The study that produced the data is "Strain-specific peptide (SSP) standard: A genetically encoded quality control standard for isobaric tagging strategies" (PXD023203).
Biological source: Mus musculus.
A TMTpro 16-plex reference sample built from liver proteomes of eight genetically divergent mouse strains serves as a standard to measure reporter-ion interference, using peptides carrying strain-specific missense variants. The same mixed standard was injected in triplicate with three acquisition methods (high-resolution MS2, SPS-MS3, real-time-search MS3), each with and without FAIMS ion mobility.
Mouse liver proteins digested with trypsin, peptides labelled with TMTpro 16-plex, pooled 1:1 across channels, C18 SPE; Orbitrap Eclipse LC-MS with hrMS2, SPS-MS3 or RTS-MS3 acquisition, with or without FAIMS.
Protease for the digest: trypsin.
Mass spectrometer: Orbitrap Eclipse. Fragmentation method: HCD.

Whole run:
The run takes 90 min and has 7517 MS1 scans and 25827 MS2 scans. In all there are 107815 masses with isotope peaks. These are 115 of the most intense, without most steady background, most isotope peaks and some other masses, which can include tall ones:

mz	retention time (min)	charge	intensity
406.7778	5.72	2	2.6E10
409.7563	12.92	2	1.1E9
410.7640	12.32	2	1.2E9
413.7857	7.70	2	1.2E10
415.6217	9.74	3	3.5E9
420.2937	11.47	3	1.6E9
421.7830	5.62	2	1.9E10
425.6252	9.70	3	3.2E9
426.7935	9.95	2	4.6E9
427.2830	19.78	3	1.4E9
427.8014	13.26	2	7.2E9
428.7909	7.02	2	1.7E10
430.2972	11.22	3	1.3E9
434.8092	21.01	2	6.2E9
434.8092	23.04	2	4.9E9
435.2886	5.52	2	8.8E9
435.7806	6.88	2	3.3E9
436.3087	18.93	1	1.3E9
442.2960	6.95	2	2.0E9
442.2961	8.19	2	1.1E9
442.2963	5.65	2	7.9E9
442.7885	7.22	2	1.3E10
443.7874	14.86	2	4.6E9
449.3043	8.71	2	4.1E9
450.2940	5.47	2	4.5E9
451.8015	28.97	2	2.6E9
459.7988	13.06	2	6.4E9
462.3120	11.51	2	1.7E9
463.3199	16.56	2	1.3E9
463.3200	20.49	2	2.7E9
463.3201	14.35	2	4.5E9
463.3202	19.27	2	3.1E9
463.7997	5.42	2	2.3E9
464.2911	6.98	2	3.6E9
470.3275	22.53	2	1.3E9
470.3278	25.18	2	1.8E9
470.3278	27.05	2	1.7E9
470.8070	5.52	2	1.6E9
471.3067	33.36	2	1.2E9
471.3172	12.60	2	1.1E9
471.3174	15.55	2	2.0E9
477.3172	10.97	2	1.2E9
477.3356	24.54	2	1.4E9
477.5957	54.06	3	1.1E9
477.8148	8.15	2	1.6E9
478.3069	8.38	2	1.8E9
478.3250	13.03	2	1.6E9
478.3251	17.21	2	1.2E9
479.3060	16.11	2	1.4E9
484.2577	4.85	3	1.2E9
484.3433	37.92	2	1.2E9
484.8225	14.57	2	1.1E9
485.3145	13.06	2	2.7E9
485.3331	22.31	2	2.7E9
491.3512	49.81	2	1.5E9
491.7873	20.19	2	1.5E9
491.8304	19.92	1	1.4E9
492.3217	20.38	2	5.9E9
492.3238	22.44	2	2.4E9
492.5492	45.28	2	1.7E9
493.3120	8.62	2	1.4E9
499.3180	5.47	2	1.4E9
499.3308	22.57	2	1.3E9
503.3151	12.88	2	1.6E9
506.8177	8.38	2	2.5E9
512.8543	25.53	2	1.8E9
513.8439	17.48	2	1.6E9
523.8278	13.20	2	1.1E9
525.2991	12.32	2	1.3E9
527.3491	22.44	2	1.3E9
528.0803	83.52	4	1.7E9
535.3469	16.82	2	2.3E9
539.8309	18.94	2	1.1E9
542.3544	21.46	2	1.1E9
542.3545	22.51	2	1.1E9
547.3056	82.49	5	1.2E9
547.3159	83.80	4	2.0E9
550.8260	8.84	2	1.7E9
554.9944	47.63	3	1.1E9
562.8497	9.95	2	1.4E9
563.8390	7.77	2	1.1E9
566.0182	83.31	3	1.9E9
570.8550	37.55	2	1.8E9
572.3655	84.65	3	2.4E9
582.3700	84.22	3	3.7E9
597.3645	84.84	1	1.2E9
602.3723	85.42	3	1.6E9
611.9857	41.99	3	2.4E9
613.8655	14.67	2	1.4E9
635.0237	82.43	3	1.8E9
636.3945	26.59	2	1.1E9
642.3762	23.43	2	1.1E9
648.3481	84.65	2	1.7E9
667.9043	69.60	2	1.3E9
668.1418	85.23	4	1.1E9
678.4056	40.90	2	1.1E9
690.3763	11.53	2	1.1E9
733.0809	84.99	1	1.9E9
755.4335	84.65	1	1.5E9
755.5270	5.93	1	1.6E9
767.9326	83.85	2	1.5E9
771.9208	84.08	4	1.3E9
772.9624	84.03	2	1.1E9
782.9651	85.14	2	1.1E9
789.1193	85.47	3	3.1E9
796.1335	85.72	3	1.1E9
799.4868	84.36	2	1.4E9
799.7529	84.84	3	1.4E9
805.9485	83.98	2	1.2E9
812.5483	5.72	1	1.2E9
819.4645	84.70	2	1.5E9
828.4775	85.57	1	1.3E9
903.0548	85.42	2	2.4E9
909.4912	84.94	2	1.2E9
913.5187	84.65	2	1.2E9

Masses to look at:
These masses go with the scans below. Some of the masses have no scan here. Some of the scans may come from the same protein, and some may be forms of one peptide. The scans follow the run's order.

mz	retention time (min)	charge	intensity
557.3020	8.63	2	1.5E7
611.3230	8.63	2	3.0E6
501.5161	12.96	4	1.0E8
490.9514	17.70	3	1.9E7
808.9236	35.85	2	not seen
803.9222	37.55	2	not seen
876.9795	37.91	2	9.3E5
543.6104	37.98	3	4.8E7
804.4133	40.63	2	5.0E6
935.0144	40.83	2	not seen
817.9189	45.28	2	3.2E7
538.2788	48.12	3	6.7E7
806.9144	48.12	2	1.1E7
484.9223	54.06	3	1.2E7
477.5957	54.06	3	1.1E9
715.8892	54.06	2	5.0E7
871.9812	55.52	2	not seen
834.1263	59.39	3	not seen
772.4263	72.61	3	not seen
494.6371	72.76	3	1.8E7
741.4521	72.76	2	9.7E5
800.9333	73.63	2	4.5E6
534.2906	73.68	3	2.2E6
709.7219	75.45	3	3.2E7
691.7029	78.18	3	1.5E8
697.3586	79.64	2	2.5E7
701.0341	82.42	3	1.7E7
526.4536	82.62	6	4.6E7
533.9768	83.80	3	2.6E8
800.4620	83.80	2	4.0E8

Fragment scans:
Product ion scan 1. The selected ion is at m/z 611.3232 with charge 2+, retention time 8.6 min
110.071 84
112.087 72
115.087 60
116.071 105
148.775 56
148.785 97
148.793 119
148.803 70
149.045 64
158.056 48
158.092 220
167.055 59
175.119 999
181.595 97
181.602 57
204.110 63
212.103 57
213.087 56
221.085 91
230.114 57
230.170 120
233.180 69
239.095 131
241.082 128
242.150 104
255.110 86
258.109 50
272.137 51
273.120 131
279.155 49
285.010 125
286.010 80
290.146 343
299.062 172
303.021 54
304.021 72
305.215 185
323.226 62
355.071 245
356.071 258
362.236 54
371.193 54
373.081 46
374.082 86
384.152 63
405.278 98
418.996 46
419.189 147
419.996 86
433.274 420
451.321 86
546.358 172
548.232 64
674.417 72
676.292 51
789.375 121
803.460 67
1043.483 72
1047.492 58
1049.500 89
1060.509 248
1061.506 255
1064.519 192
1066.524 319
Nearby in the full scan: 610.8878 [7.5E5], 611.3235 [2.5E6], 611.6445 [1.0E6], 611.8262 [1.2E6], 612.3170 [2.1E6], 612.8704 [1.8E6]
Marked peaks: 175.119 -> y(1), 433.274 -> b(1), 290.146 -> y(2), 158.092 -> y(1)-NH3, 305.215 -> tag ion, 546.358 -> b(2), 419.189 -> y(3), 273.120 -> y(2)-NH3, 789.375 -> y(6), 405.278 -> a(1), 112.087 -> Imm-R-NH3, 674.417 -> b(3), 803.460 -> b(4), 548.232 -> y(4), 371.193 -> internal LQE, 676.292 -> y(5), 272.137 -> y(2)-H2O
Possible identities:
1. [TMTpro]-QLQEEDR (0.99)

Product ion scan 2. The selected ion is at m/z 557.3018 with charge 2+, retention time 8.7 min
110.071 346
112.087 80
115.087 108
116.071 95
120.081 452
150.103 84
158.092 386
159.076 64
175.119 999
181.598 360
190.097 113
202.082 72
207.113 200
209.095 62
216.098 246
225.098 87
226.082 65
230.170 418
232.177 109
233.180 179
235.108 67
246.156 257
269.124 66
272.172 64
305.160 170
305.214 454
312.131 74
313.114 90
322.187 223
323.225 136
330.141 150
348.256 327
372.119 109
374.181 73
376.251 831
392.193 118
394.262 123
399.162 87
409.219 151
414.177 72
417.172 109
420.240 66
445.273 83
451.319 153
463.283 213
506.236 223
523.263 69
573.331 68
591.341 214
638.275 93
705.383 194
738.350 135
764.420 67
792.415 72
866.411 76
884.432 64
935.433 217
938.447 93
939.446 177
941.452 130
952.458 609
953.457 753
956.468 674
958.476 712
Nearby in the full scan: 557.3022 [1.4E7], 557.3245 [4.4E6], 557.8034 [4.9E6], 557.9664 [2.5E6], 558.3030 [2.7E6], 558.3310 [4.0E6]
Marked peaks: 175.119 -> y(1), 376.251 -> b(1), 305.214 -> tag ion, 120.081 -> Imm-F, 158.092 -> y(1)-NH3, 348.256 -> a(1), 506.236 -> y(4)-NH3, 322.187 -> y(2), 591.341 -> b(3), 463.283 -> b(2), 705.383 -> b(4), 305.160 -> y(2)-NH3, 409.219 -> y(3), 330.141 -> internal SQN, 738.350 -> y(6), 392.193 -> y(3)-NH3, 417.172 -> internal SQNS, 445.273 -> b(2)-H2O, 112.087 -> Imm-R-NH3, 312.131 -> internal SQN-H2O, 792.415 -> b(5), 523.263 -> y(4), 573.331 -> b(3)-H2O, 764.420 -> a(5)
Possible identities:
1. [TMTpro]-ASQNSFR (0.99)

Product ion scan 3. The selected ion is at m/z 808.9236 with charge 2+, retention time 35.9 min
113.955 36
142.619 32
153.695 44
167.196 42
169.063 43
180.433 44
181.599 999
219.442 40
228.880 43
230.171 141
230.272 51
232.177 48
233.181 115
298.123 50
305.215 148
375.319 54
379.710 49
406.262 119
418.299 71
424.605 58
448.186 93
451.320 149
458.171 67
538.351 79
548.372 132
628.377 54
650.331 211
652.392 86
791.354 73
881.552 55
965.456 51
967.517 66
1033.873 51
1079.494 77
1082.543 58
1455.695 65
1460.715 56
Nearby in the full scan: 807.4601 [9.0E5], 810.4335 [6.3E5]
Marked peaks: 650.331 -> b(3), 451.320 -> y(1), 305.215 -> tag ion, 406.262 -> b(1), 652.392 -> y(3), 538.351 -> y(2), 1079.494 -> b(6), 967.517 -> y(5), 1082.543 -> y(6), 965.456 -> b(5)
Possible identities:
1. [TMTpro]-TEDWENSK[TMTpro] (0.99)

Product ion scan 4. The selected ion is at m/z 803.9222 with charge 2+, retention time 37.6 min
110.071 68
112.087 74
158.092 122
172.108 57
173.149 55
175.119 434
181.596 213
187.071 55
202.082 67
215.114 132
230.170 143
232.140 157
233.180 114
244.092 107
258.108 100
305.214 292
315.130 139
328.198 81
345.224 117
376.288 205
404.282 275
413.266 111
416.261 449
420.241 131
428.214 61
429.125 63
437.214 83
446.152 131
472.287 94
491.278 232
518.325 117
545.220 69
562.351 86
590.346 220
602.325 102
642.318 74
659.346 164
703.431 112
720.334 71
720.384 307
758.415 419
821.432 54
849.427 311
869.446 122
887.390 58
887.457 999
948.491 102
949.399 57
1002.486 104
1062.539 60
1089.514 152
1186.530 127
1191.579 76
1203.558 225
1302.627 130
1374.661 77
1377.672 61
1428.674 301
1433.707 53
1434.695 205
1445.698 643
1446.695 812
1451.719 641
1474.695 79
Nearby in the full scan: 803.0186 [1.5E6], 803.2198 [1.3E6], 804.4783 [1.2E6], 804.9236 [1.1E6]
Marked peaks: 887.457 -> y(9), 416.261 -> y(4), 175.119 -> y(1), 758.415 -> y(8), 849.427 -> b(5), 720.384 -> b(4), 305.214 -> tag ion, 404.282 -> b(1), 1203.558 -> y(12), 376.288 -> a(1), 659.346 -> y(7), 232.140 -> y(2), 1089.514 -> y(11), 315.130 -> internal GGEA, 215.114 -> y(2)-NH3, 446.152 -> internal NSDE, 1186.530 -> y(12)-NH3, 158.092 -> y(1)-NH3, 869.446 -> y(9)-H2O, 345.224 -> y(3), 518.325 -> b(2), 244.092 -> internal GGE, 1002.486 -> y(10), 602.325 -> y(6), 948.491 -> b(6), 258.108 -> internal GEA, 328.198 -> y(3)-NH3, 1191.579 -> b(9), 642.318 -> y(7)-NH3, 112.087 -> Imm-R-NH3, 202.082 -> internal NS, 1062.539 -> b(8), 187.071 -> internal GE, 821.432 -> a(5)
Possible identities:
1. [TMTpro]-VNSDEVGGEALGR (0.99)

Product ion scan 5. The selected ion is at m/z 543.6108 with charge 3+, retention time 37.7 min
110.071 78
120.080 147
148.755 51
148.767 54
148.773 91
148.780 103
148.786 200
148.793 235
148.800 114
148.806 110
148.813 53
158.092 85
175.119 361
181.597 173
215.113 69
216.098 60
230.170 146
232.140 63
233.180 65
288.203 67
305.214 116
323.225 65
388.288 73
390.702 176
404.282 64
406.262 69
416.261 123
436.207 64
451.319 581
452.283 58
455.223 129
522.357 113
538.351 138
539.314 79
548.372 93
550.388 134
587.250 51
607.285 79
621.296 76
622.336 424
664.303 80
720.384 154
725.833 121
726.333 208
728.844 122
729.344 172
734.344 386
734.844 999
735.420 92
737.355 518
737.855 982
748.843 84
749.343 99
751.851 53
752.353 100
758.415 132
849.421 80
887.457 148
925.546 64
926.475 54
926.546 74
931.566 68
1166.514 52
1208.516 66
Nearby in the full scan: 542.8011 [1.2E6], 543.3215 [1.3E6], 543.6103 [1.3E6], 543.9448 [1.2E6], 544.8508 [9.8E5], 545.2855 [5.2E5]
Against scan 4, this peptide measures about 21.98 Da heavier. Shared peaks include scan 4's b(1), b(4), b(5), y(1), y(2) and y(4).
Marked peaks: 175.119 -> y(1), 390.702 -> y(8)(2+), 720.384 -> b(4), 455.223 -> y(9)(2+), 416.261 -> y(4), 305.214 -> tag ion, 158.092 -> y(1)-NH3, 664.303 -> y(7)-NH3, 849.421 -> b(5), 607.285 -> y(6)-NH3, 215.113 -> y(2)-NH3, 1208.516 -> y(12)-NH3, 404.282 -> b(1), 232.140 -> y(2)
Possible identities:
1. [TMTpro]-VNSDEVGGEALGR with a sodium ion in place of a proton (+21.982 Da) (unlocalised) (0.90)

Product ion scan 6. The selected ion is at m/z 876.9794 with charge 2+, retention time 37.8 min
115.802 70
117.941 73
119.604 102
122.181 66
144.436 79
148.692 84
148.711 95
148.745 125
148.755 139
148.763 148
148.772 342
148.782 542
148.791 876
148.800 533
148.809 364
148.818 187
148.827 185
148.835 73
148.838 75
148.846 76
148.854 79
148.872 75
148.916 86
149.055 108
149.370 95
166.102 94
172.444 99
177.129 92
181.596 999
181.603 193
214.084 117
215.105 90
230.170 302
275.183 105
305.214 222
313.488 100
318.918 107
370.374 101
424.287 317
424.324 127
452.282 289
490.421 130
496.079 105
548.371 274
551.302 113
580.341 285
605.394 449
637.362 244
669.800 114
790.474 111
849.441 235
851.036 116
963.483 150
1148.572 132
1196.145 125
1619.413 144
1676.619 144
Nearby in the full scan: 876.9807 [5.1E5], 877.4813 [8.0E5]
Marked peaks: 605.394 -> y(3), 424.287 -> a(1), 452.282 -> b(1), 580.341 -> b(2), 548.371 -> y(2), 637.362 -> b(3), 849.441 -> b(5), 305.214 -> tag ion, 963.483 -> b(6), 1148.572 -> b(8), 790.474 -> y(5)
Possible identities:
1. [TMTpro]-FQGPDNGQGPK[TMTpro] (0.99)

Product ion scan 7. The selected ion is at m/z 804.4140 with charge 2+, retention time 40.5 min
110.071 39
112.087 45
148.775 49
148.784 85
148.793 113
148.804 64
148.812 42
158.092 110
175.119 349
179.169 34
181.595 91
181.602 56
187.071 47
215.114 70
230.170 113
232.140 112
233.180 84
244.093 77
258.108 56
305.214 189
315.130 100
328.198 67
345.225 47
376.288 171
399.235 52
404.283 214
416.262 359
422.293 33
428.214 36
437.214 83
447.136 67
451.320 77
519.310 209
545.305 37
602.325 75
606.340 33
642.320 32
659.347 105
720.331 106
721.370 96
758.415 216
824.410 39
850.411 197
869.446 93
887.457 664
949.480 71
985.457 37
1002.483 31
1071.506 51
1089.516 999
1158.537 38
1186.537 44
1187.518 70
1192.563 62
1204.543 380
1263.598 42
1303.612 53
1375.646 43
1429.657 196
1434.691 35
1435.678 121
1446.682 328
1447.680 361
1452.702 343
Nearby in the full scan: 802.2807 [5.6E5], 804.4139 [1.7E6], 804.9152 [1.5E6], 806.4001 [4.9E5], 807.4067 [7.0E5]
Relative to scan 4, this peptide measures about 0.98 Da heavier. Recurring here: scan 4's y(3), y(4), y(6), y(7), y(8), y(9), y(10) and y(11). Shifted by that mass: that scan's b(2) to 519.310, b(4) to 721.370, b(5) to 850.411, b(6) to 949.480, b(9) to 1192.563.
Marked peaks: 1089.516 -> y(11), 887.457 -> y(9), 1204.543 -> y(12), 416.262 -> y(4), 175.119 -> y(1), 758.415 -> y(8), 404.283 -> b(1), 519.310 -> b(2), 850.411 -> b(5), 305.214 -> tag ion, 376.288 -> a(1), 232.140 -> y(2), 158.092 -> y(1)-NH3, 659.347 -> y(7), 315.130 -> internal GGEA, 721.370 -> b(4), 869.446 -> y(9)-H2O, 244.093 -> internal GGE, 602.325 -> y(6), 949.480 -> b(6), 215.114 -> y(2)-NH3, 1187.518 -> y(12)-NH3, 447.136 -> internal N[Deamidated]SDE, 328.198 -> y(3)-NH3, 1192.563 -> b(9), 258.108 -> internal GEA, 399.235 -> y(4)-NH3, 1071.506 -> y(11)-H2O, 345.225 -> y(3), 187.071 -> internal GE, 112.087 -> Imm-R-NH3, 1186.537 -> y(12)-H2O, 1263.598 -> b(10), 545.305 -> y(5), 985.457 -> y(10)-NH3, 606.340 -> b(3), 642.320 -> y(7)-NH3, 1002.483 -> y(10)
Possible identities:
1. [TMTpro]-VN[Deamidated]SDEVGGEALGR (0.99)

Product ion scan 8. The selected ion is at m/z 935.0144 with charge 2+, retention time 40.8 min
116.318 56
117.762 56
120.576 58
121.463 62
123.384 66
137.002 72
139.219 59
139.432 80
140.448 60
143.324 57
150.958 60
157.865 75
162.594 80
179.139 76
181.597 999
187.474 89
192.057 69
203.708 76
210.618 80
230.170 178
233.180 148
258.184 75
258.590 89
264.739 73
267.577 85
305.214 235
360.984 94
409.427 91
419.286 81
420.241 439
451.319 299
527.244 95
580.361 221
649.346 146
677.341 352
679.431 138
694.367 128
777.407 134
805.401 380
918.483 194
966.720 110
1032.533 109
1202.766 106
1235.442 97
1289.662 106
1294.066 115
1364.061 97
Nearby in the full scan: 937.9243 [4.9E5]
Marked peaks: 420.241 -> b(1), 805.401 -> b(4), 677.341 -> b(3), 451.319 -> y(1), 305.214 -> tag ion, 580.361 -> y(2), 918.483 -> b(5), 649.346 -> a(3), 679.431 -> y(3), 777.407 -> a(4), 1032.533 -> b(6), 1289.662 -> b(9)
Possible identities:
1. [TMTpro]-DEQQINSAVEK[TMTpro] (0.99)

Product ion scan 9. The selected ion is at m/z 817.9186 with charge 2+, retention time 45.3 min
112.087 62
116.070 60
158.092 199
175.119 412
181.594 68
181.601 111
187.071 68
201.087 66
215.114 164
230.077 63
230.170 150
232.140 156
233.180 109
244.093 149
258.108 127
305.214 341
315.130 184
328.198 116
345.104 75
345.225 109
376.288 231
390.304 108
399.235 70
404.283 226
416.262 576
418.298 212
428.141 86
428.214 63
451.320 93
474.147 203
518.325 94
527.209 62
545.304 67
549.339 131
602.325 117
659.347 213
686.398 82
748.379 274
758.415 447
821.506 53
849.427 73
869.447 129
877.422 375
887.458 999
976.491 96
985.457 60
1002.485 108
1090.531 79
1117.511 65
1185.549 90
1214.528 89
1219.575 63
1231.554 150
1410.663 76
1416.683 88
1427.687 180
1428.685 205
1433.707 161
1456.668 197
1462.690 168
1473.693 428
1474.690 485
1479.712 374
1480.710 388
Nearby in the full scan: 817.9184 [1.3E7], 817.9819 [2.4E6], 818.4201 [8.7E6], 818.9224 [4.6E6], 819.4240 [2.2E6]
Compared with scan 4, this peptide measures about 27.99 Da heavier. Shared peaks include that scan's y(2), y(3), y(4), y(6), y(7), y(8), y(9) and y(10). Moved by the same mass: scan 4's b(4) to 748.379, b(5) to 877.422, b(6) to 976.491, b(8) to 1090.531, b(9) to 1219.575.
Marked peaks: 887.458 -> y(9), 416.262 -> y(4), 758.415 -> y(8), 175.119 -> y(1), 877.422 -> b(5), 305.214 -> tag ion, 748.379 -> b(4), 376.288 -> a(1), 404.283 -> b(1), 659.347 -> y(7), 474.147 -> internal NS[Formyl]DE, 158.092 -> y(1)-NH3, 315.130 -> internal GGEA, 215.114 -> y(2)-NH3, 232.140 -> y(2), 1231.554 -> y(12), 244.093 -> internal GGE, 869.447 -> y(9)-H2O, 258.108 -> internal GEA, 602.325 -> y(6), 328.198 -> y(3)-NH3, 345.225 -> y(3), 1002.485 -> y(10), 976.491 -> b(6), 518.325 -> b(2), 1214.528 -> y(12)-NH3, 1090.531 -> b(8), 345.104 -> internal NS[Formyl]D, 849.427 -> a(5), 399.235 -> y(4)-NH3, 187.071 -> internal GE, 545.304 -> y(5), 201.087 -> internal EA, 1117.511 -> y(11), 1219.575 -> b(9), 230.077 -> internal NS[Formyl], 112.087 -> Imm-R-NH3, 985.457 -> y(10)-NH3
Possible identities:
1. [TMTpro]-VNS[Formyl]DEVGGEALGR (0.90)

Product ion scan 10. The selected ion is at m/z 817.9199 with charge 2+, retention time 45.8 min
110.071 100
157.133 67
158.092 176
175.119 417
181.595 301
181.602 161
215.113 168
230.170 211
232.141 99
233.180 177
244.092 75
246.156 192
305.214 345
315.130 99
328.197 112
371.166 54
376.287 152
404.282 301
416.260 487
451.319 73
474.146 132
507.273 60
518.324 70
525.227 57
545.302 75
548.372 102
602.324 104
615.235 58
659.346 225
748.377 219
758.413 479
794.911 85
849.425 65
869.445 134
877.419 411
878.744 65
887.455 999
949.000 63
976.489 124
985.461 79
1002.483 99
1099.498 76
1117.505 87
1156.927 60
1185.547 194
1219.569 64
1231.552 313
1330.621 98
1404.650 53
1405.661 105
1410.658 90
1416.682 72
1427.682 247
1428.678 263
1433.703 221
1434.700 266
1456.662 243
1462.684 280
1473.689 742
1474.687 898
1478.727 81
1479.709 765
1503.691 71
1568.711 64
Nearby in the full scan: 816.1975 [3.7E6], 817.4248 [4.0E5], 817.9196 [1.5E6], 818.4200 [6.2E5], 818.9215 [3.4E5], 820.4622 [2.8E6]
The same precursor as scan 9. Shared peaks include scan 9's y(5), y(6), y(7), y(8), y(9), y(10), y(11) and y(12).
Marked peaks: 887.455 -> y(9), 416.260 -> y(4), 758.413 -> y(8), 175.119 -> y(1), 877.419 -> b(5), 305.214 -> tag ion, 1231.552 -> y(12), 404.282 -> b(1), 659.346 -> y(7), 748.377 -> b(4), 158.092 -> y(1)-NH3, 215.113 -> y(2)-NH3, 376.287 -> a(1), 869.445 -> y(9)-H2O, 474.146 -> internal NS[Formyl]DE, 976.489 -> b(6), 328.197 -> y(3)-NH3, 602.324 -> y(6), 232.141 -> y(2), 1002.483 -> y(10), 315.130 -> internal GGEA, 1117.505 -> y(11), 985.461 -> y(10)-NH3, 1099.498 -> y(11)-H2O, 545.302 -> y(5), 244.092 -> internal GGE, 518.324 -> b(2), 849.425 -> a(5), 1219.569 -> b(9)
Possible identities:
1. [TMTpro]-VNS[Formyl]DEVGGEALGR (0.90)

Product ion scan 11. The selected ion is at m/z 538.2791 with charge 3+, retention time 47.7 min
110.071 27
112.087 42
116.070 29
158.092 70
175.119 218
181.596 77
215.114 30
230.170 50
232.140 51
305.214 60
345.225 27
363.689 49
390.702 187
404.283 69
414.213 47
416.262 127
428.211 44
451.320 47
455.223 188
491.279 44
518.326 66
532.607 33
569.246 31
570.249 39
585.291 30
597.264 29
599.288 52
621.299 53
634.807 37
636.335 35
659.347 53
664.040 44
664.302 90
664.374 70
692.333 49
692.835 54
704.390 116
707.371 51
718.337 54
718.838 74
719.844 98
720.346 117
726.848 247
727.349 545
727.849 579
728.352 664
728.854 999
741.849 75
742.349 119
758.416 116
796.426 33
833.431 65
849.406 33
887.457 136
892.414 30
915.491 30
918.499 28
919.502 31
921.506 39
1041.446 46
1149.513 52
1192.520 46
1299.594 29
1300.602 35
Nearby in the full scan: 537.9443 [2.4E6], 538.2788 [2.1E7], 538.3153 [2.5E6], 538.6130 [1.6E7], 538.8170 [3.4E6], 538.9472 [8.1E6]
Marked peaks: 175.119 -> y(1), 455.223 -> y(9)(2+), 390.702 -> y(8)(2+), 416.262 -> y(4), 704.390 -> b(4), 664.302 -> y(7)-NH3, 158.092 -> y(1)-NH3, 404.283 -> b(1), 518.326 -> b(2), 833.431 -> b(5), 305.214 -> tag ion, 232.140 -> y(2), 1192.520 -> y(12)-NH3, 112.087 -> Imm-R-NH3, 532.607 -> precursor-NH3(3+), 892.414 -> y(9)-NH3, 215.114 -> y(2)-NH3, 345.225 -> y(3)
Possible identities:
1. [TMTpro]-VNADEVGGEALGR plus a sodium ion in place of a proton (+21.982 Da), site not determined (0.90)

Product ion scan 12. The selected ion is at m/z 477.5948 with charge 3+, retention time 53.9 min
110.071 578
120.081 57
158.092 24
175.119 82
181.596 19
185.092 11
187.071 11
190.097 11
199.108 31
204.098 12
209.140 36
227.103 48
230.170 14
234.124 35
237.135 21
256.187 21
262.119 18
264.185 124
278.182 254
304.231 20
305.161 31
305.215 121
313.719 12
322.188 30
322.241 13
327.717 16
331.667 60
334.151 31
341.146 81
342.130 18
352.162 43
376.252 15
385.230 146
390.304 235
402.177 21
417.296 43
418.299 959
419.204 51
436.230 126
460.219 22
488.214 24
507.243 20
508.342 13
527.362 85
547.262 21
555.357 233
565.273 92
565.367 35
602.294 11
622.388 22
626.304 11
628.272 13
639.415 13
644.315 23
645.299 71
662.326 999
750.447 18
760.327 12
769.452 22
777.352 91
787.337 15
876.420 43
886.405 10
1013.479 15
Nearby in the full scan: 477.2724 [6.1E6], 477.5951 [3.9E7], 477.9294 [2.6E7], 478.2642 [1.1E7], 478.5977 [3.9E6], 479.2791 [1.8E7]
Marked peaks: 662.326 -> y(5), 418.299 -> b(1), 110.071 -> Imm-H, 278.182 -> b(2)(2+), 390.304 -> a(1), 555.357 -> b(2), 385.230 -> b(4)(2+), 436.230 -> y(3), 305.215 -> tag ion, 565.273 -> y(4), 777.352 -> y(6), 527.362 -> a(2), 175.119 -> y(1), 341.146 -> internal PEN, 645.299 -> y(5)-NH3, 331.667 -> y(5)(2+), 120.081 -> Imm-F, 419.204 -> y(3)-NH3, 227.103 -> internal PE, 876.420 -> y(7), 352.162 -> internal HVD, 209.140 -> internal HV-CO, 234.124 -> internal NF-CO, 199.108 -> internal PE-CO, 305.161 -> y(2)-NH3, 322.188 -> y(2), 158.092 -> y(1)-NH3, 488.214 -> internal PENF, 644.315 -> y(5)-H2O, 769.452 -> b(4), 237.135 -> internal HV, 547.262 -> y(4)-H2O, 507.243 -> y(8)(2+), 342.130 -> internal DPE, 262.119 -> internal NF, 327.717 -> b(3)(2+), 1013.479 -> y(8), 760.327 -> y(6)-NH3
Possible identities:
1. [TMTpro]-LHVDPENFR (0.99)

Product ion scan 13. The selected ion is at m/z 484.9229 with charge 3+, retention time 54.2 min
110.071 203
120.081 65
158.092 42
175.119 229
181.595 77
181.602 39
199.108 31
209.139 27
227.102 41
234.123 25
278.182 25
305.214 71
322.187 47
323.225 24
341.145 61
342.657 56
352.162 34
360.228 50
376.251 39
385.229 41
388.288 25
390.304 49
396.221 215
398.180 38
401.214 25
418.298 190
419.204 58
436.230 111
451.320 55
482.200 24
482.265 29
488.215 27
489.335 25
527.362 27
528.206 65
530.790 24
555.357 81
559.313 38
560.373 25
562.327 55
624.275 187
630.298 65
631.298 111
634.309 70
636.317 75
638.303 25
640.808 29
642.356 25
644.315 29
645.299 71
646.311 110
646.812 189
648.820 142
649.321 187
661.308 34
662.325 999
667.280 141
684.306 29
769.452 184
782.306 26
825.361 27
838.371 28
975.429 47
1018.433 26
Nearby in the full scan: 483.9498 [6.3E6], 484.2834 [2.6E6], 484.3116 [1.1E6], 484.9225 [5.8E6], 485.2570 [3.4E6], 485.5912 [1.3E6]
Compared with scan 12, the neutral mass is about 21.98 Da heavier. The peaks in common include that scan's b(1), b(2), b(2)(2+), b(4), b(4)(2+), y(1), y(2) and y(3). Shifted by that mass, divided by the ion's charge: scan 12's y(5) to 684.306, y(5)(2+) to 342.657.
Marked peaks: 175.119 -> y(1), 110.071 -> Imm-H, 418.298 -> b(1), 769.452 -> b(4), 667.280 -> y(5)-NH3, 436.230 -> y(3), 555.357 -> b(2), 305.214 -> tag ion, 120.081 -> Imm-F, 419.204 -> y(3)-NH3, 342.657 -> y(5)(2+), 390.304 -> a(1), 322.187 -> y(2), 158.092 -> y(1)-NH3, 385.229 -> b(4)(2+), 352.162 -> internal HVD, 684.306 -> y(5), 527.362 -> a(2), 1018.433 -> y(8)-NH3, 782.306 -> y(6)-NH3, 278.182 -> b(2)(2+)
Possible identities:
1. [TMTpro]-LHVDPENFR with a sodium ion in place of a proton (+21.982 Da); the site is not settled (0.90)

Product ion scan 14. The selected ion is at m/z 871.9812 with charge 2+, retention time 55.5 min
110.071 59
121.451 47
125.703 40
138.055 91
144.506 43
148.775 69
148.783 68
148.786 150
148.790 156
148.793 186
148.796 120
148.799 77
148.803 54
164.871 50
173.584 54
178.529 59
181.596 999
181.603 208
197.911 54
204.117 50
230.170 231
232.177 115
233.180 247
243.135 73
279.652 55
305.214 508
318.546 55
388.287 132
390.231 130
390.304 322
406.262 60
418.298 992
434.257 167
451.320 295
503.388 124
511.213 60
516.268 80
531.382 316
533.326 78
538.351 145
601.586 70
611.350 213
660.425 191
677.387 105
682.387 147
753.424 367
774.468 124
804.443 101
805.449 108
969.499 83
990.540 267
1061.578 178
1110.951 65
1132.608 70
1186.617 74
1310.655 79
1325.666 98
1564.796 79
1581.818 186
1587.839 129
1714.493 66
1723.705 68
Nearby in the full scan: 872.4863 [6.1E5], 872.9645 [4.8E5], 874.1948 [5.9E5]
Marked peaks: 418.298 -> b(1), 305.214 -> tag ion, 753.424 -> y(4), 390.304 -> a(1), 531.382 -> b(2), 451.320 -> y(1), 990.540 -> b(6), 611.350 -> y(2), 660.425 -> b(3), 1061.578 -> b(7), 682.387 -> y(3), 774.468 -> b(4), 503.388 -> a(2), 1325.666 -> y(9), 969.499 -> y(6), 1132.608 -> b(8)
Possible identities:
1. [TMTpro]-LIENTDAAC[Carbamidomethyl]K[TMTpro] (0.99)

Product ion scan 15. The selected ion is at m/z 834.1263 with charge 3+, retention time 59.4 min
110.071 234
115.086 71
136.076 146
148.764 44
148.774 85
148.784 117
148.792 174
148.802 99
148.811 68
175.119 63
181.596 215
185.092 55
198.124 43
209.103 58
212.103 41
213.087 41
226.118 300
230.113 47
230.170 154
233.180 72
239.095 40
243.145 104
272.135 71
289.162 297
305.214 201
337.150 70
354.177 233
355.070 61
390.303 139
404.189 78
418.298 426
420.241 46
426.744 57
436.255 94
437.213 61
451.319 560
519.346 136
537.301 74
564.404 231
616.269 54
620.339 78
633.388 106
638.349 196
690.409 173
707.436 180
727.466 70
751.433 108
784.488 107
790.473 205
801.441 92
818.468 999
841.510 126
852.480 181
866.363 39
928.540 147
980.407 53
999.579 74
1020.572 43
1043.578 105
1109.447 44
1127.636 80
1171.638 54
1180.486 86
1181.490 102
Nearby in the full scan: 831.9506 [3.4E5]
Marked peaks: 818.468 -> b(5), 451.319 -> y(1), 418.298 -> b(1), 226.118 -> internal QP, 354.177 -> internal QPQ, 564.404 -> y(2), 790.473 -> a(5), 305.214 -> tag ion, 690.409 -> b(4), 928.540 -> y(6), 136.076 -> Imm-Y, 390.303 -> a(1), 519.346 -> b(2), 841.510 -> y(5), 784.488 -> y(4), 633.388 -> b(3), 1043.578 -> b(7), 801.441 -> b(5)-NH3, 1127.636 -> y(9), 999.579 -> y(7), 727.466 -> y(3), 1171.638 -> b(8), 230.113 -> internal QT, 198.124 -> internal QP-CO, 212.103 -> internal QT-H2O
Possible identities:
1. [TMTpro]-ITNGQPQQTTGAASGGYIK[TMTpro] (0.99)
Further peaks fit a co-eluting peptide: [TMTpro]-MTTLTPAYHAENYSPDDNR (3+), giving 175.119 -> y(1), 289.162 -> y(2), 404.189 -> y(3), 537.301 -> b(2), 616.269 -> y(5), 638.349 -> b(3), 751.433 -> b(4), 852.480 -> b(5), 866.363 -> y(7), 980.407 -> y(8), 1020.572 -> b(7), 1109.447 -> y(9), 1180.486 -> y(10)

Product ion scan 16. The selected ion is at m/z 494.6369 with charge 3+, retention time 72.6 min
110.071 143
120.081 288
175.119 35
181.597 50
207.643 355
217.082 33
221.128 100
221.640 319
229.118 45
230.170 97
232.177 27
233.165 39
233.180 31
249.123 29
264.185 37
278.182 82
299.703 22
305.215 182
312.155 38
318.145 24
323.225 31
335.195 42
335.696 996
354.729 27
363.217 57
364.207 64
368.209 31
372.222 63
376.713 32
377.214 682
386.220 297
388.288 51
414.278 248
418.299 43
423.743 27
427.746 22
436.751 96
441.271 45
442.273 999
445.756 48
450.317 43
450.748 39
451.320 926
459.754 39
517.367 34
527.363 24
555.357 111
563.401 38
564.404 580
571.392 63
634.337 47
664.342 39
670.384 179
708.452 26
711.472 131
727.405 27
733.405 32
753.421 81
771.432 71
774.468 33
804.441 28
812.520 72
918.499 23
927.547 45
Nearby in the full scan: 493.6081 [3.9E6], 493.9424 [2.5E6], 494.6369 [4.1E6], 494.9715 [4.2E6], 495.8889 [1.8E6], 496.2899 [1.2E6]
Marked peaks: 442.273 -> b(1), 335.696 -> b(3)(2+), 451.320 -> y(1), 377.214 -> b(4)-H2O(2+), 564.404 -> y(2), 221.640 -> b(1)(2+), 386.220 -> b(4)(2+), 120.081 -> Imm-F, 414.278 -> a(1), 305.215 -> tag ion, 670.384 -> b(3), 110.071 -> Imm-H, 711.472 -> y(3), 555.357 -> b(2), 221.128 -> internal TF-CO, 278.182 -> b(2)(2+), 753.421 -> b(4)-H2O, 812.520 -> y(4), 771.432 -> b(4), 229.118 -> internal LD, 927.547 -> y(5), 450.748 -> b(5)-H2O(2+), 459.754 -> b(5)(2+), 217.082 -> internal DT, 249.123 -> internal TF, 527.363 -> a(2), 918.499 -> b(5)
Possible identities:
1. [TMTpro]-HLDTFLK[TMTpro] (0.99)

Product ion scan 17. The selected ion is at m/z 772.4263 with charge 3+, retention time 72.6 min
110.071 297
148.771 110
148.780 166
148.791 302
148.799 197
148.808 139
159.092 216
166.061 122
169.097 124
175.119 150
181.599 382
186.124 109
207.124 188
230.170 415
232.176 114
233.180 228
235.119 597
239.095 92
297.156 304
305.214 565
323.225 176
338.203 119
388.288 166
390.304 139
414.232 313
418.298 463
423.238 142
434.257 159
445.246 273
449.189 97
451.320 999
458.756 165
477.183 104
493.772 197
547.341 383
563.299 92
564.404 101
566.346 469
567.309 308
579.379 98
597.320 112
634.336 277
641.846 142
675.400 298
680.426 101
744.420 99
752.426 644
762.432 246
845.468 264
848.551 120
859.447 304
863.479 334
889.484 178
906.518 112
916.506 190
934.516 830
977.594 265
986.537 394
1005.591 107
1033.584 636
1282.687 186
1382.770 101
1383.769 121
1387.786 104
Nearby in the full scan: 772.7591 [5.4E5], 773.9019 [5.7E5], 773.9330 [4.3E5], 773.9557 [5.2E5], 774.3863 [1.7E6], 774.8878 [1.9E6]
Marked peaks: 451.320 -> y(1), 934.516 -> b(6), 752.426 -> y(3), 1033.584 -> b(7), 235.119 -> internal PH, 305.214 -> tag ion, 566.346 -> y(2), 418.298 -> b(1), 986.537 -> y(5), 547.341 -> b(2), 863.479 -> b(5), 297.156 -> internal PAQ, 675.400 -> b(3), 110.071 -> Imm-H, 445.246 -> y(4)(2+), 845.468 -> b(5)-H2O, 762.432 -> b(4), 159.092 -> Imm-W, 493.772 -> y(5)(2+), 916.506 -> b(6)-H2O, 207.124 -> internal PH-CO, 1282.687 -> y(8), 889.484 -> y(4), 641.846 -> y(8)(2+), 390.304 -> a(1), 169.097 -> internal PA, 906.518 -> a(6), 1005.591 -> a(7), 744.420 -> b(4)-H2O
Possible identities:
1. [TMTpro]-LEQSTAVPAQPHWDK[TMTpro] (0.99)

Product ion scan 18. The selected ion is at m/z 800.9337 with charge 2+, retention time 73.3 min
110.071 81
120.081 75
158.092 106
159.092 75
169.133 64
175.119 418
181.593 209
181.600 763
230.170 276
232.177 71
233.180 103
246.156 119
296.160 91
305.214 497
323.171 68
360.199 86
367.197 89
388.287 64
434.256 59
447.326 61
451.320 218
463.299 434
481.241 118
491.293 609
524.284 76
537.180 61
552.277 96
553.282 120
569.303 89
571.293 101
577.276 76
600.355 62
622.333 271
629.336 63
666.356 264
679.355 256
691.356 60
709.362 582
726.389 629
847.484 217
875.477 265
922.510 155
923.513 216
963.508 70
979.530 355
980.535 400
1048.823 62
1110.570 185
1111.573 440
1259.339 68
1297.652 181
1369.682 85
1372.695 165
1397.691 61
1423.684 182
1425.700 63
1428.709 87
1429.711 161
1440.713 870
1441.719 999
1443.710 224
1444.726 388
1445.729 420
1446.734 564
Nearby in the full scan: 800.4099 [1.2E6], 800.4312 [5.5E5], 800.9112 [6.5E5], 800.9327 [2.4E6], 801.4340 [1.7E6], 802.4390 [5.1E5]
Marked peaks: 726.389 -> y(7), 491.293 -> b(1), 709.362 -> y(7)-NH3, 305.214 -> tag ion, 463.299 -> a(1), 175.119 -> y(1), 980.535 -> y(10) iso1, 979.530 -> y(10), 622.333 -> b(2), 875.477 -> b(5), 679.355 -> b(3), 847.484 -> a(5), 1110.570 -> y(11), 922.510 -> y(9), 246.156 -> y(2), 481.241 -> internal PPTAN, 158.092 -> y(1)-NH3, 552.277 -> internal PPTANA, 296.160 -> internal PPT, 367.197 -> internal PPTA, 360.199 -> y(3), 159.092 -> Imm-W, 629.336 -> y(6)
Possible identities:
1. [TMTpro]-WMGPVPPTANAR (0.99)

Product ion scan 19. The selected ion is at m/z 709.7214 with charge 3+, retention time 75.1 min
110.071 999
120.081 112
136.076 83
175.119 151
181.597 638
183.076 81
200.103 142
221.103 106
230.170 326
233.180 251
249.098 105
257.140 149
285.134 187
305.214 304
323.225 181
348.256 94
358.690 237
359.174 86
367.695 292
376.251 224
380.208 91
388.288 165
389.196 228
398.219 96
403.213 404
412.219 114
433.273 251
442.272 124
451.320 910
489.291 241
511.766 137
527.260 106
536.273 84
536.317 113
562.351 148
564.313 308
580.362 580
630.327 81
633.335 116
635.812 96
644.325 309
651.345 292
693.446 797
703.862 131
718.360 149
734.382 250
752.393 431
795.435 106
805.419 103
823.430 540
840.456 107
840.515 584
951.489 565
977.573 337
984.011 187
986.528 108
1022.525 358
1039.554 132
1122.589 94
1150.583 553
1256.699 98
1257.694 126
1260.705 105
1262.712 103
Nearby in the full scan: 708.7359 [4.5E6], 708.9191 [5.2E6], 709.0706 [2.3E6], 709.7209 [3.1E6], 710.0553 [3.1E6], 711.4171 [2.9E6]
Marked peaks: 110.071 -> Imm-H, 451.320 -> y(1), 693.446 -> y(3), 840.515 -> y(4), 580.362 -> y(2), 951.489 -> b(7), 1150.583 -> b(9), 823.430 -> b(6), 752.393 -> b(5), 1022.525 -> b(8), 977.573 -> y(5), 644.325 -> b(10)(2+), 564.313 -> b(3), 305.214 -> tag ion, 651.345 -> b(4), 433.273 -> b(2), 734.382 -> b(5)-H2O, 489.291 -> y(5)(2+), 376.251 -> b(1), 285.134 -> internal HF, 257.140 -> internal HF-CO, 562.351 -> y(2)-H2O, 200.103 -> internal AQ, 633.335 -> b(4)-H2O, 536.317 -> a(3), 120.081 -> Imm-F, 527.260 -> internal HFLE, 795.435 -> a(6), 805.419 -> b(6)-H2O, 398.219 -> internal HFL, 635.812 -> b(10)-NH3(2+), 348.256 -> a(1), 1122.589 -> a(9)
Possible identities:
1. [TMTpro]-AGMSTAQAQHFLEK[TMTpro] (0.99)

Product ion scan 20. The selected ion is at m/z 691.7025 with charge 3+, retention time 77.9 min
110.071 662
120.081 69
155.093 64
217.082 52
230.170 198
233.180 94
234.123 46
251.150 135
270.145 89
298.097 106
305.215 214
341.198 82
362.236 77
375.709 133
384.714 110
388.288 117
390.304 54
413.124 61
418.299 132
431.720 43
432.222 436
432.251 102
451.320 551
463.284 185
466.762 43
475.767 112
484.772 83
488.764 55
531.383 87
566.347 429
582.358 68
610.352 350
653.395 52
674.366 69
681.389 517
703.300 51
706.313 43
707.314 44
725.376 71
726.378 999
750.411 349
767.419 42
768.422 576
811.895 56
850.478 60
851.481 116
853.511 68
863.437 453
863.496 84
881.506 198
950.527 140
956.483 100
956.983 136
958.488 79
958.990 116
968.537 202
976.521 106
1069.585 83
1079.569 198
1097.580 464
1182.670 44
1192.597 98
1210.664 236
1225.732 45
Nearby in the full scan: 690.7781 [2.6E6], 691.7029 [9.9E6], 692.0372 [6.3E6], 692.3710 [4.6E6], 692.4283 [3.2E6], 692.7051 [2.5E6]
Marked peaks: 726.378 -> y(3), 110.071 -> Imm-H, 768.422 -> b(5), 451.320 -> y(1), 681.389 -> b(4), 1097.580 -> b(8), 863.437 -> y(4), 432.222 -> y(4)(2+), 566.347 -> y(2), 610.352 -> b(3), 750.411 -> b(5)-H2O, 1210.664 -> b(9), 305.215 -> tag ion, 968.537 -> b(7), 881.506 -> b(6), 1079.569 -> b(8)-H2O, 463.284 -> b(2), 950.527 -> b(7)-H2O, 251.150 -> internal LH, 298.097 -> internal HC[Carbamidomethyl], 976.521 -> y(5), 1192.597 -> y(7), 863.496 -> b(6)-H2O, 1069.585 -> a(8), 362.236 -> b(1), 120.081 -> Imm-F, 674.366 -> b(10)(2+), 853.511 -> a(6), 582.358 -> a(3), 413.124 -> internal HC[Carbamidomethyl]D, 811.895 -> b(12)(2+), 488.764 -> y(5)(2+), 653.395 -> a(4), 217.082 -> internal SE, 1182.670 -> a(9)
Possible identities:
1. [TMTpro]-GTFASLSELHC[Carbamidomethyl]DK[TMTpro] (0.99)

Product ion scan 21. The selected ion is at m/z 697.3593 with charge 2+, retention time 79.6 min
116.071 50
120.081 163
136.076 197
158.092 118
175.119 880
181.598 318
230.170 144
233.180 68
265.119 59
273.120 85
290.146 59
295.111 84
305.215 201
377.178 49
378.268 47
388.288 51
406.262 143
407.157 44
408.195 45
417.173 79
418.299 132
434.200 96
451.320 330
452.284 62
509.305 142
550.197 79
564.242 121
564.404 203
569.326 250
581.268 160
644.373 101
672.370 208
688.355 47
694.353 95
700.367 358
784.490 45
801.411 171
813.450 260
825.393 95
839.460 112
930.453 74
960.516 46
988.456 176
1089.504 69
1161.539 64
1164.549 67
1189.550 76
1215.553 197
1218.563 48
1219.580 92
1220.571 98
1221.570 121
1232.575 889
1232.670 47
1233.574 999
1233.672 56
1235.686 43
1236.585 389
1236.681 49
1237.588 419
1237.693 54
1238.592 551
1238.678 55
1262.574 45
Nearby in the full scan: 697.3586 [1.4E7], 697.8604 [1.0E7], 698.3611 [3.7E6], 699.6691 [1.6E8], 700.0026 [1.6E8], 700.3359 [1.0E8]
Marked peaks: 175.119 -> y(1), 700.367 -> b(3), 813.450 -> b(4), 569.326 -> b(2), 672.370 -> a(3), 305.215 -> tag ion, 136.076 -> Imm-Y, 988.456 -> y(8), 120.081 -> Imm-F, 581.268 -> y(5), 406.262 -> b(1), 564.242 -> y(5)-NH3, 158.092 -> y(1)-NH3, 434.200 -> y(4), 694.353 -> y(6), 825.393 -> y(7), 273.120 -> y(2)-NH3, 417.173 -> y(4)-NH3, 290.146 -> y(2), 377.178 -> y(3), 378.268 -> a(1), 688.355 -> precursor-H2O(2+), 960.516 -> b(5), 408.195 -> internal YML, 407.157 -> internal FGSD
Possible identities:
1. [TMTpro]-TYMLFGSDR (0.99)

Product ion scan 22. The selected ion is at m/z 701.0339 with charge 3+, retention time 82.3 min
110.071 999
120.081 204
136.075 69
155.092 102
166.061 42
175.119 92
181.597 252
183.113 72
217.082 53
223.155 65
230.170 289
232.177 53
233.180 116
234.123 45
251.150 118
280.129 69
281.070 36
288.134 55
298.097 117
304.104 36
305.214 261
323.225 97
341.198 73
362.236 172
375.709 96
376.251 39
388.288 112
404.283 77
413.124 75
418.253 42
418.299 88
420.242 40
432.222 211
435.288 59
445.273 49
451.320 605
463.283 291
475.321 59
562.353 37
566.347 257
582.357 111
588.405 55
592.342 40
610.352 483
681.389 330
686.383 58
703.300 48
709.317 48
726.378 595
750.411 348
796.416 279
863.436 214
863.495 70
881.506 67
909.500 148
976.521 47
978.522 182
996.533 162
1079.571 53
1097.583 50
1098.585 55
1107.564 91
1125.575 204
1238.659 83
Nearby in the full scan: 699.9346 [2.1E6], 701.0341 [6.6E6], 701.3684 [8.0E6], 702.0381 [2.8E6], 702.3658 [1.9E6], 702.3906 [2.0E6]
Compared with scan 20, the neutral mass is about 27.99 Da heavier. Shared peaks include that scan's b(4), b(6), y(1), y(2), y(3), y(4), y(4)(2+) and y(5). Moved by the same mass: that scan's b(7) to 996.533, b(8) to 1125.575, b(9) to 1238.659.
Marked peaks: 110.071 -> Imm-H, 451.320 -> y(1), 726.378 -> y(3), 610.352 -> b(3), 750.411 -> b(5)-H2O, 681.389 -> b(4), 463.283 -> b(2), 305.214 -> tag ion, 566.347 -> y(2), 863.436 -> y(4), 432.222 -> y(4)(2+), 120.081 -> Imm-F, 1125.575 -> b(8), 978.522 -> b(7)-H2O, 362.236 -> b(1), 996.533 -> b(7), 251.150 -> internal LH, 298.097 -> internal HC[Carbamidomethyl], 582.357 -> a(3), 1107.564 -> b(8)-H2O, 1238.659 -> b(9), 413.124 -> internal HC[Carbamidomethyl]D, 863.495 -> b(6)-H2O, 881.506 -> b(6), 223.155 -> internal LH-CO, 435.288 -> a(2), 1098.585 -> a(8) iso1, 1097.583 -> a(8), 445.273 -> b(2)-H2O, 976.521 -> y(5), 592.342 -> b(3)-H2O
Possible identities:
1. [TMTpro]-GTFASLS[Formyl]ELHC[Carbamidomethyl]DK[TMTpro] (0.65)
2. [TMTpro]-GTFAS[Formyl]LSELHC[Carbamidomethyl]DK[TMTpro] (0.20)

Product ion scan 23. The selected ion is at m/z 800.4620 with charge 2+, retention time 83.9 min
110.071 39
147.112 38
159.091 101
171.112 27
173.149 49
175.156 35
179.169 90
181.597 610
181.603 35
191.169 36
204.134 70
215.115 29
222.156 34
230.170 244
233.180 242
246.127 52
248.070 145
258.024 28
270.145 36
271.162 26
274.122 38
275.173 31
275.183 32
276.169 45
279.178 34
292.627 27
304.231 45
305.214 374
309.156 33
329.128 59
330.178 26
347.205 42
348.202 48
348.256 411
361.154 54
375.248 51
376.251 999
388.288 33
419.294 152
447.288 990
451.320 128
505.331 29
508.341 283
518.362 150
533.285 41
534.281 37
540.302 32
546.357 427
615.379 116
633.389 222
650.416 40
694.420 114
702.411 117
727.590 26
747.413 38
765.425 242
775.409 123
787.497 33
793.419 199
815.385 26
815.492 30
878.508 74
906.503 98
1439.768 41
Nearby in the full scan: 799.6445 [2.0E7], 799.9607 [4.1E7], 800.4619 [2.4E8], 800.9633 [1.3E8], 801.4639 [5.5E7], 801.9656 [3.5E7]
Marked peaks: 376.251 -> b(1), 447.288 -> b(2), 546.357 -> b(3), 348.256 -> a(1), 305.214 -> tag ion, 508.341 -> y(2), 765.425 -> a(5), 633.389 -> b(4), 793.419 -> b(5), 419.294 -> a(2), 518.362 -> a(3), 248.070 -> internal SC[Carbamidomethyl], 451.320 -> y(1), 775.409 -> b(5)-H2O, 615.379 -> b(4)-H2O, 694.420 -> y(3), 159.091 -> Imm-W, 906.503 -> b(6), 878.508 -> a(6), 361.154 -> internal SC[Carbamidomethyl]L, 246.127 -> internal C[Carbamidomethyl]L-CO, 274.122 -> internal C[Carbamidomethyl]L, 171.112 -> internal AV
Possible identities:
1. [TMTpro]-AAVSC[Carbamidomethyl]LWGK[TMTpro] (0.99)

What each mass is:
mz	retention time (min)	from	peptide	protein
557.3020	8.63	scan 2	[TMTpro]-ASQNSFR	Fh
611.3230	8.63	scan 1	[TMTpro]-QLQEEDR	Mcu
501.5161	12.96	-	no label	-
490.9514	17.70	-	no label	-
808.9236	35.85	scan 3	[TMTpro]-TEDWENSK[TMTpro]	Mrps35
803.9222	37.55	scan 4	[TMTpro]-VNSDEVGGEALGR	Hbb-b1 (or a close relative)
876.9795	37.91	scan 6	[TMTpro]-FQGPDNGQGPK[TMTpro]	Txnl1
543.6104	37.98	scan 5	[TMTpro]-VNSDEVGGEALGR + a sodium ion in place of a proton (+21.982 Da) (site open)	Hbb-b1 (or a close relative)
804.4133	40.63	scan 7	[TMTpro]-VN[Deamidated]SDEVGGEALGR	Hbb-b1 (or a close relative)
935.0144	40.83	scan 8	[TMTpro]-DEQQINSAVEK[TMTpro]	Hsdl2
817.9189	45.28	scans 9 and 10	[TMTpro]-VNS[Formyl]DEVGGEALGR	Hbb-b1 (or a close relative)
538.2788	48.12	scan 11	[TMTpro]-VNADEVGGEALGR with a sodium ion in place of a proton (+21.982 Da); the site is not settled	a variant or close relative of Hbb-b1
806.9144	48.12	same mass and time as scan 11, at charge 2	[TMTpro]-VNADEVGGEALGR and a sodium ion in place of a proton (+21.982 Da), position not fixed by the fragments	a variant or close relative of Hbb-b1
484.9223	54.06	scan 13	[TMTpro]-LHVDPENFR, carrying a sodium ion in place of a proton (+21.982 Da) at an undetermined site	Hbb-b1 (or a close relative)
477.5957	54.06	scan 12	[TMTpro]-LHVDPENFR	Hbb-b1 (or a close relative)
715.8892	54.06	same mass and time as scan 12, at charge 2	[TMTpro]-LHVDPENFR	Hbb-b1 (or a close relative)
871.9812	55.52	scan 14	[TMTpro]-LIENTDAAC[Carbamidomethyl]K[TMTpro]	Gstk1
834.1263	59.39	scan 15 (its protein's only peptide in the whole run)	[TMTpro]-ITNGQPQQTTGAASGGYIK[TMTpro]	Snap23 (rests on one peptide)
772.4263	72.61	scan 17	[TMTpro]-LEQSTAVPAQPHWDK[TMTpro]	Pitrm1
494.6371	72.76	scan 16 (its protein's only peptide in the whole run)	[TMTpro]-HLDTFLK[TMTpro]	Tpmt (rests on one peptide)
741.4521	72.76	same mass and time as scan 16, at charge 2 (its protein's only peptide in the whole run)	[TMTpro]-HLDTFLK[TMTpro]	Tpmt (rests on one peptide)
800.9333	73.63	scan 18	[TMTpro]-WMGPVPPTANAR	Gstk1
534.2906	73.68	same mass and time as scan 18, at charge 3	[TMTpro]-WMGPVPPTANAR	Gstk1
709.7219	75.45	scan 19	[TMTpro]-AGMSTAQAQHFLEK[TMTpro]	Gstk1
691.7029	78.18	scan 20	[TMTpro]-GTFASLSELHC[Carbamidomethyl]DK[TMTpro]	Hbb-b1 (or a close relative)
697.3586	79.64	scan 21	[TMTpro]-TYMLFGSDR	Gstk1
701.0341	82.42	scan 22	[TMTpro]-GTFASLS[Formyl]ELHC[Carbamidomethyl]DK[TMTpro] (site uncertain)	Hbb-b1 (or a close relative)
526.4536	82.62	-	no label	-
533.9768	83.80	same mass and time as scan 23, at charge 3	[TMTpro]-AAVSC[Carbamidomethyl]LWGK[TMTpro]	Hbb-b1 (or a close relative)
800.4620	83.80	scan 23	[TMTpro]-AAVSC[Carbamidomethyl]LWGK[TMTpro]	Hbb-b1 (or a close relative)

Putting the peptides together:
- Scans 4, 5, 7, 9, 10, 11, 12, 13, 20, 22 and 23: 5 peptides of Hemoglobin subunit beta-1 (Hbb-b1, P02088) or of its close relatives.
- Scans 14, 18, 19 and 21: 4 peptides of Glutathione S-transferase kappa 1 (Gstk1, Q9DCM2). These scans cover residues 145-158, 168-177, 194-202 and 214-225 of its 226 residues.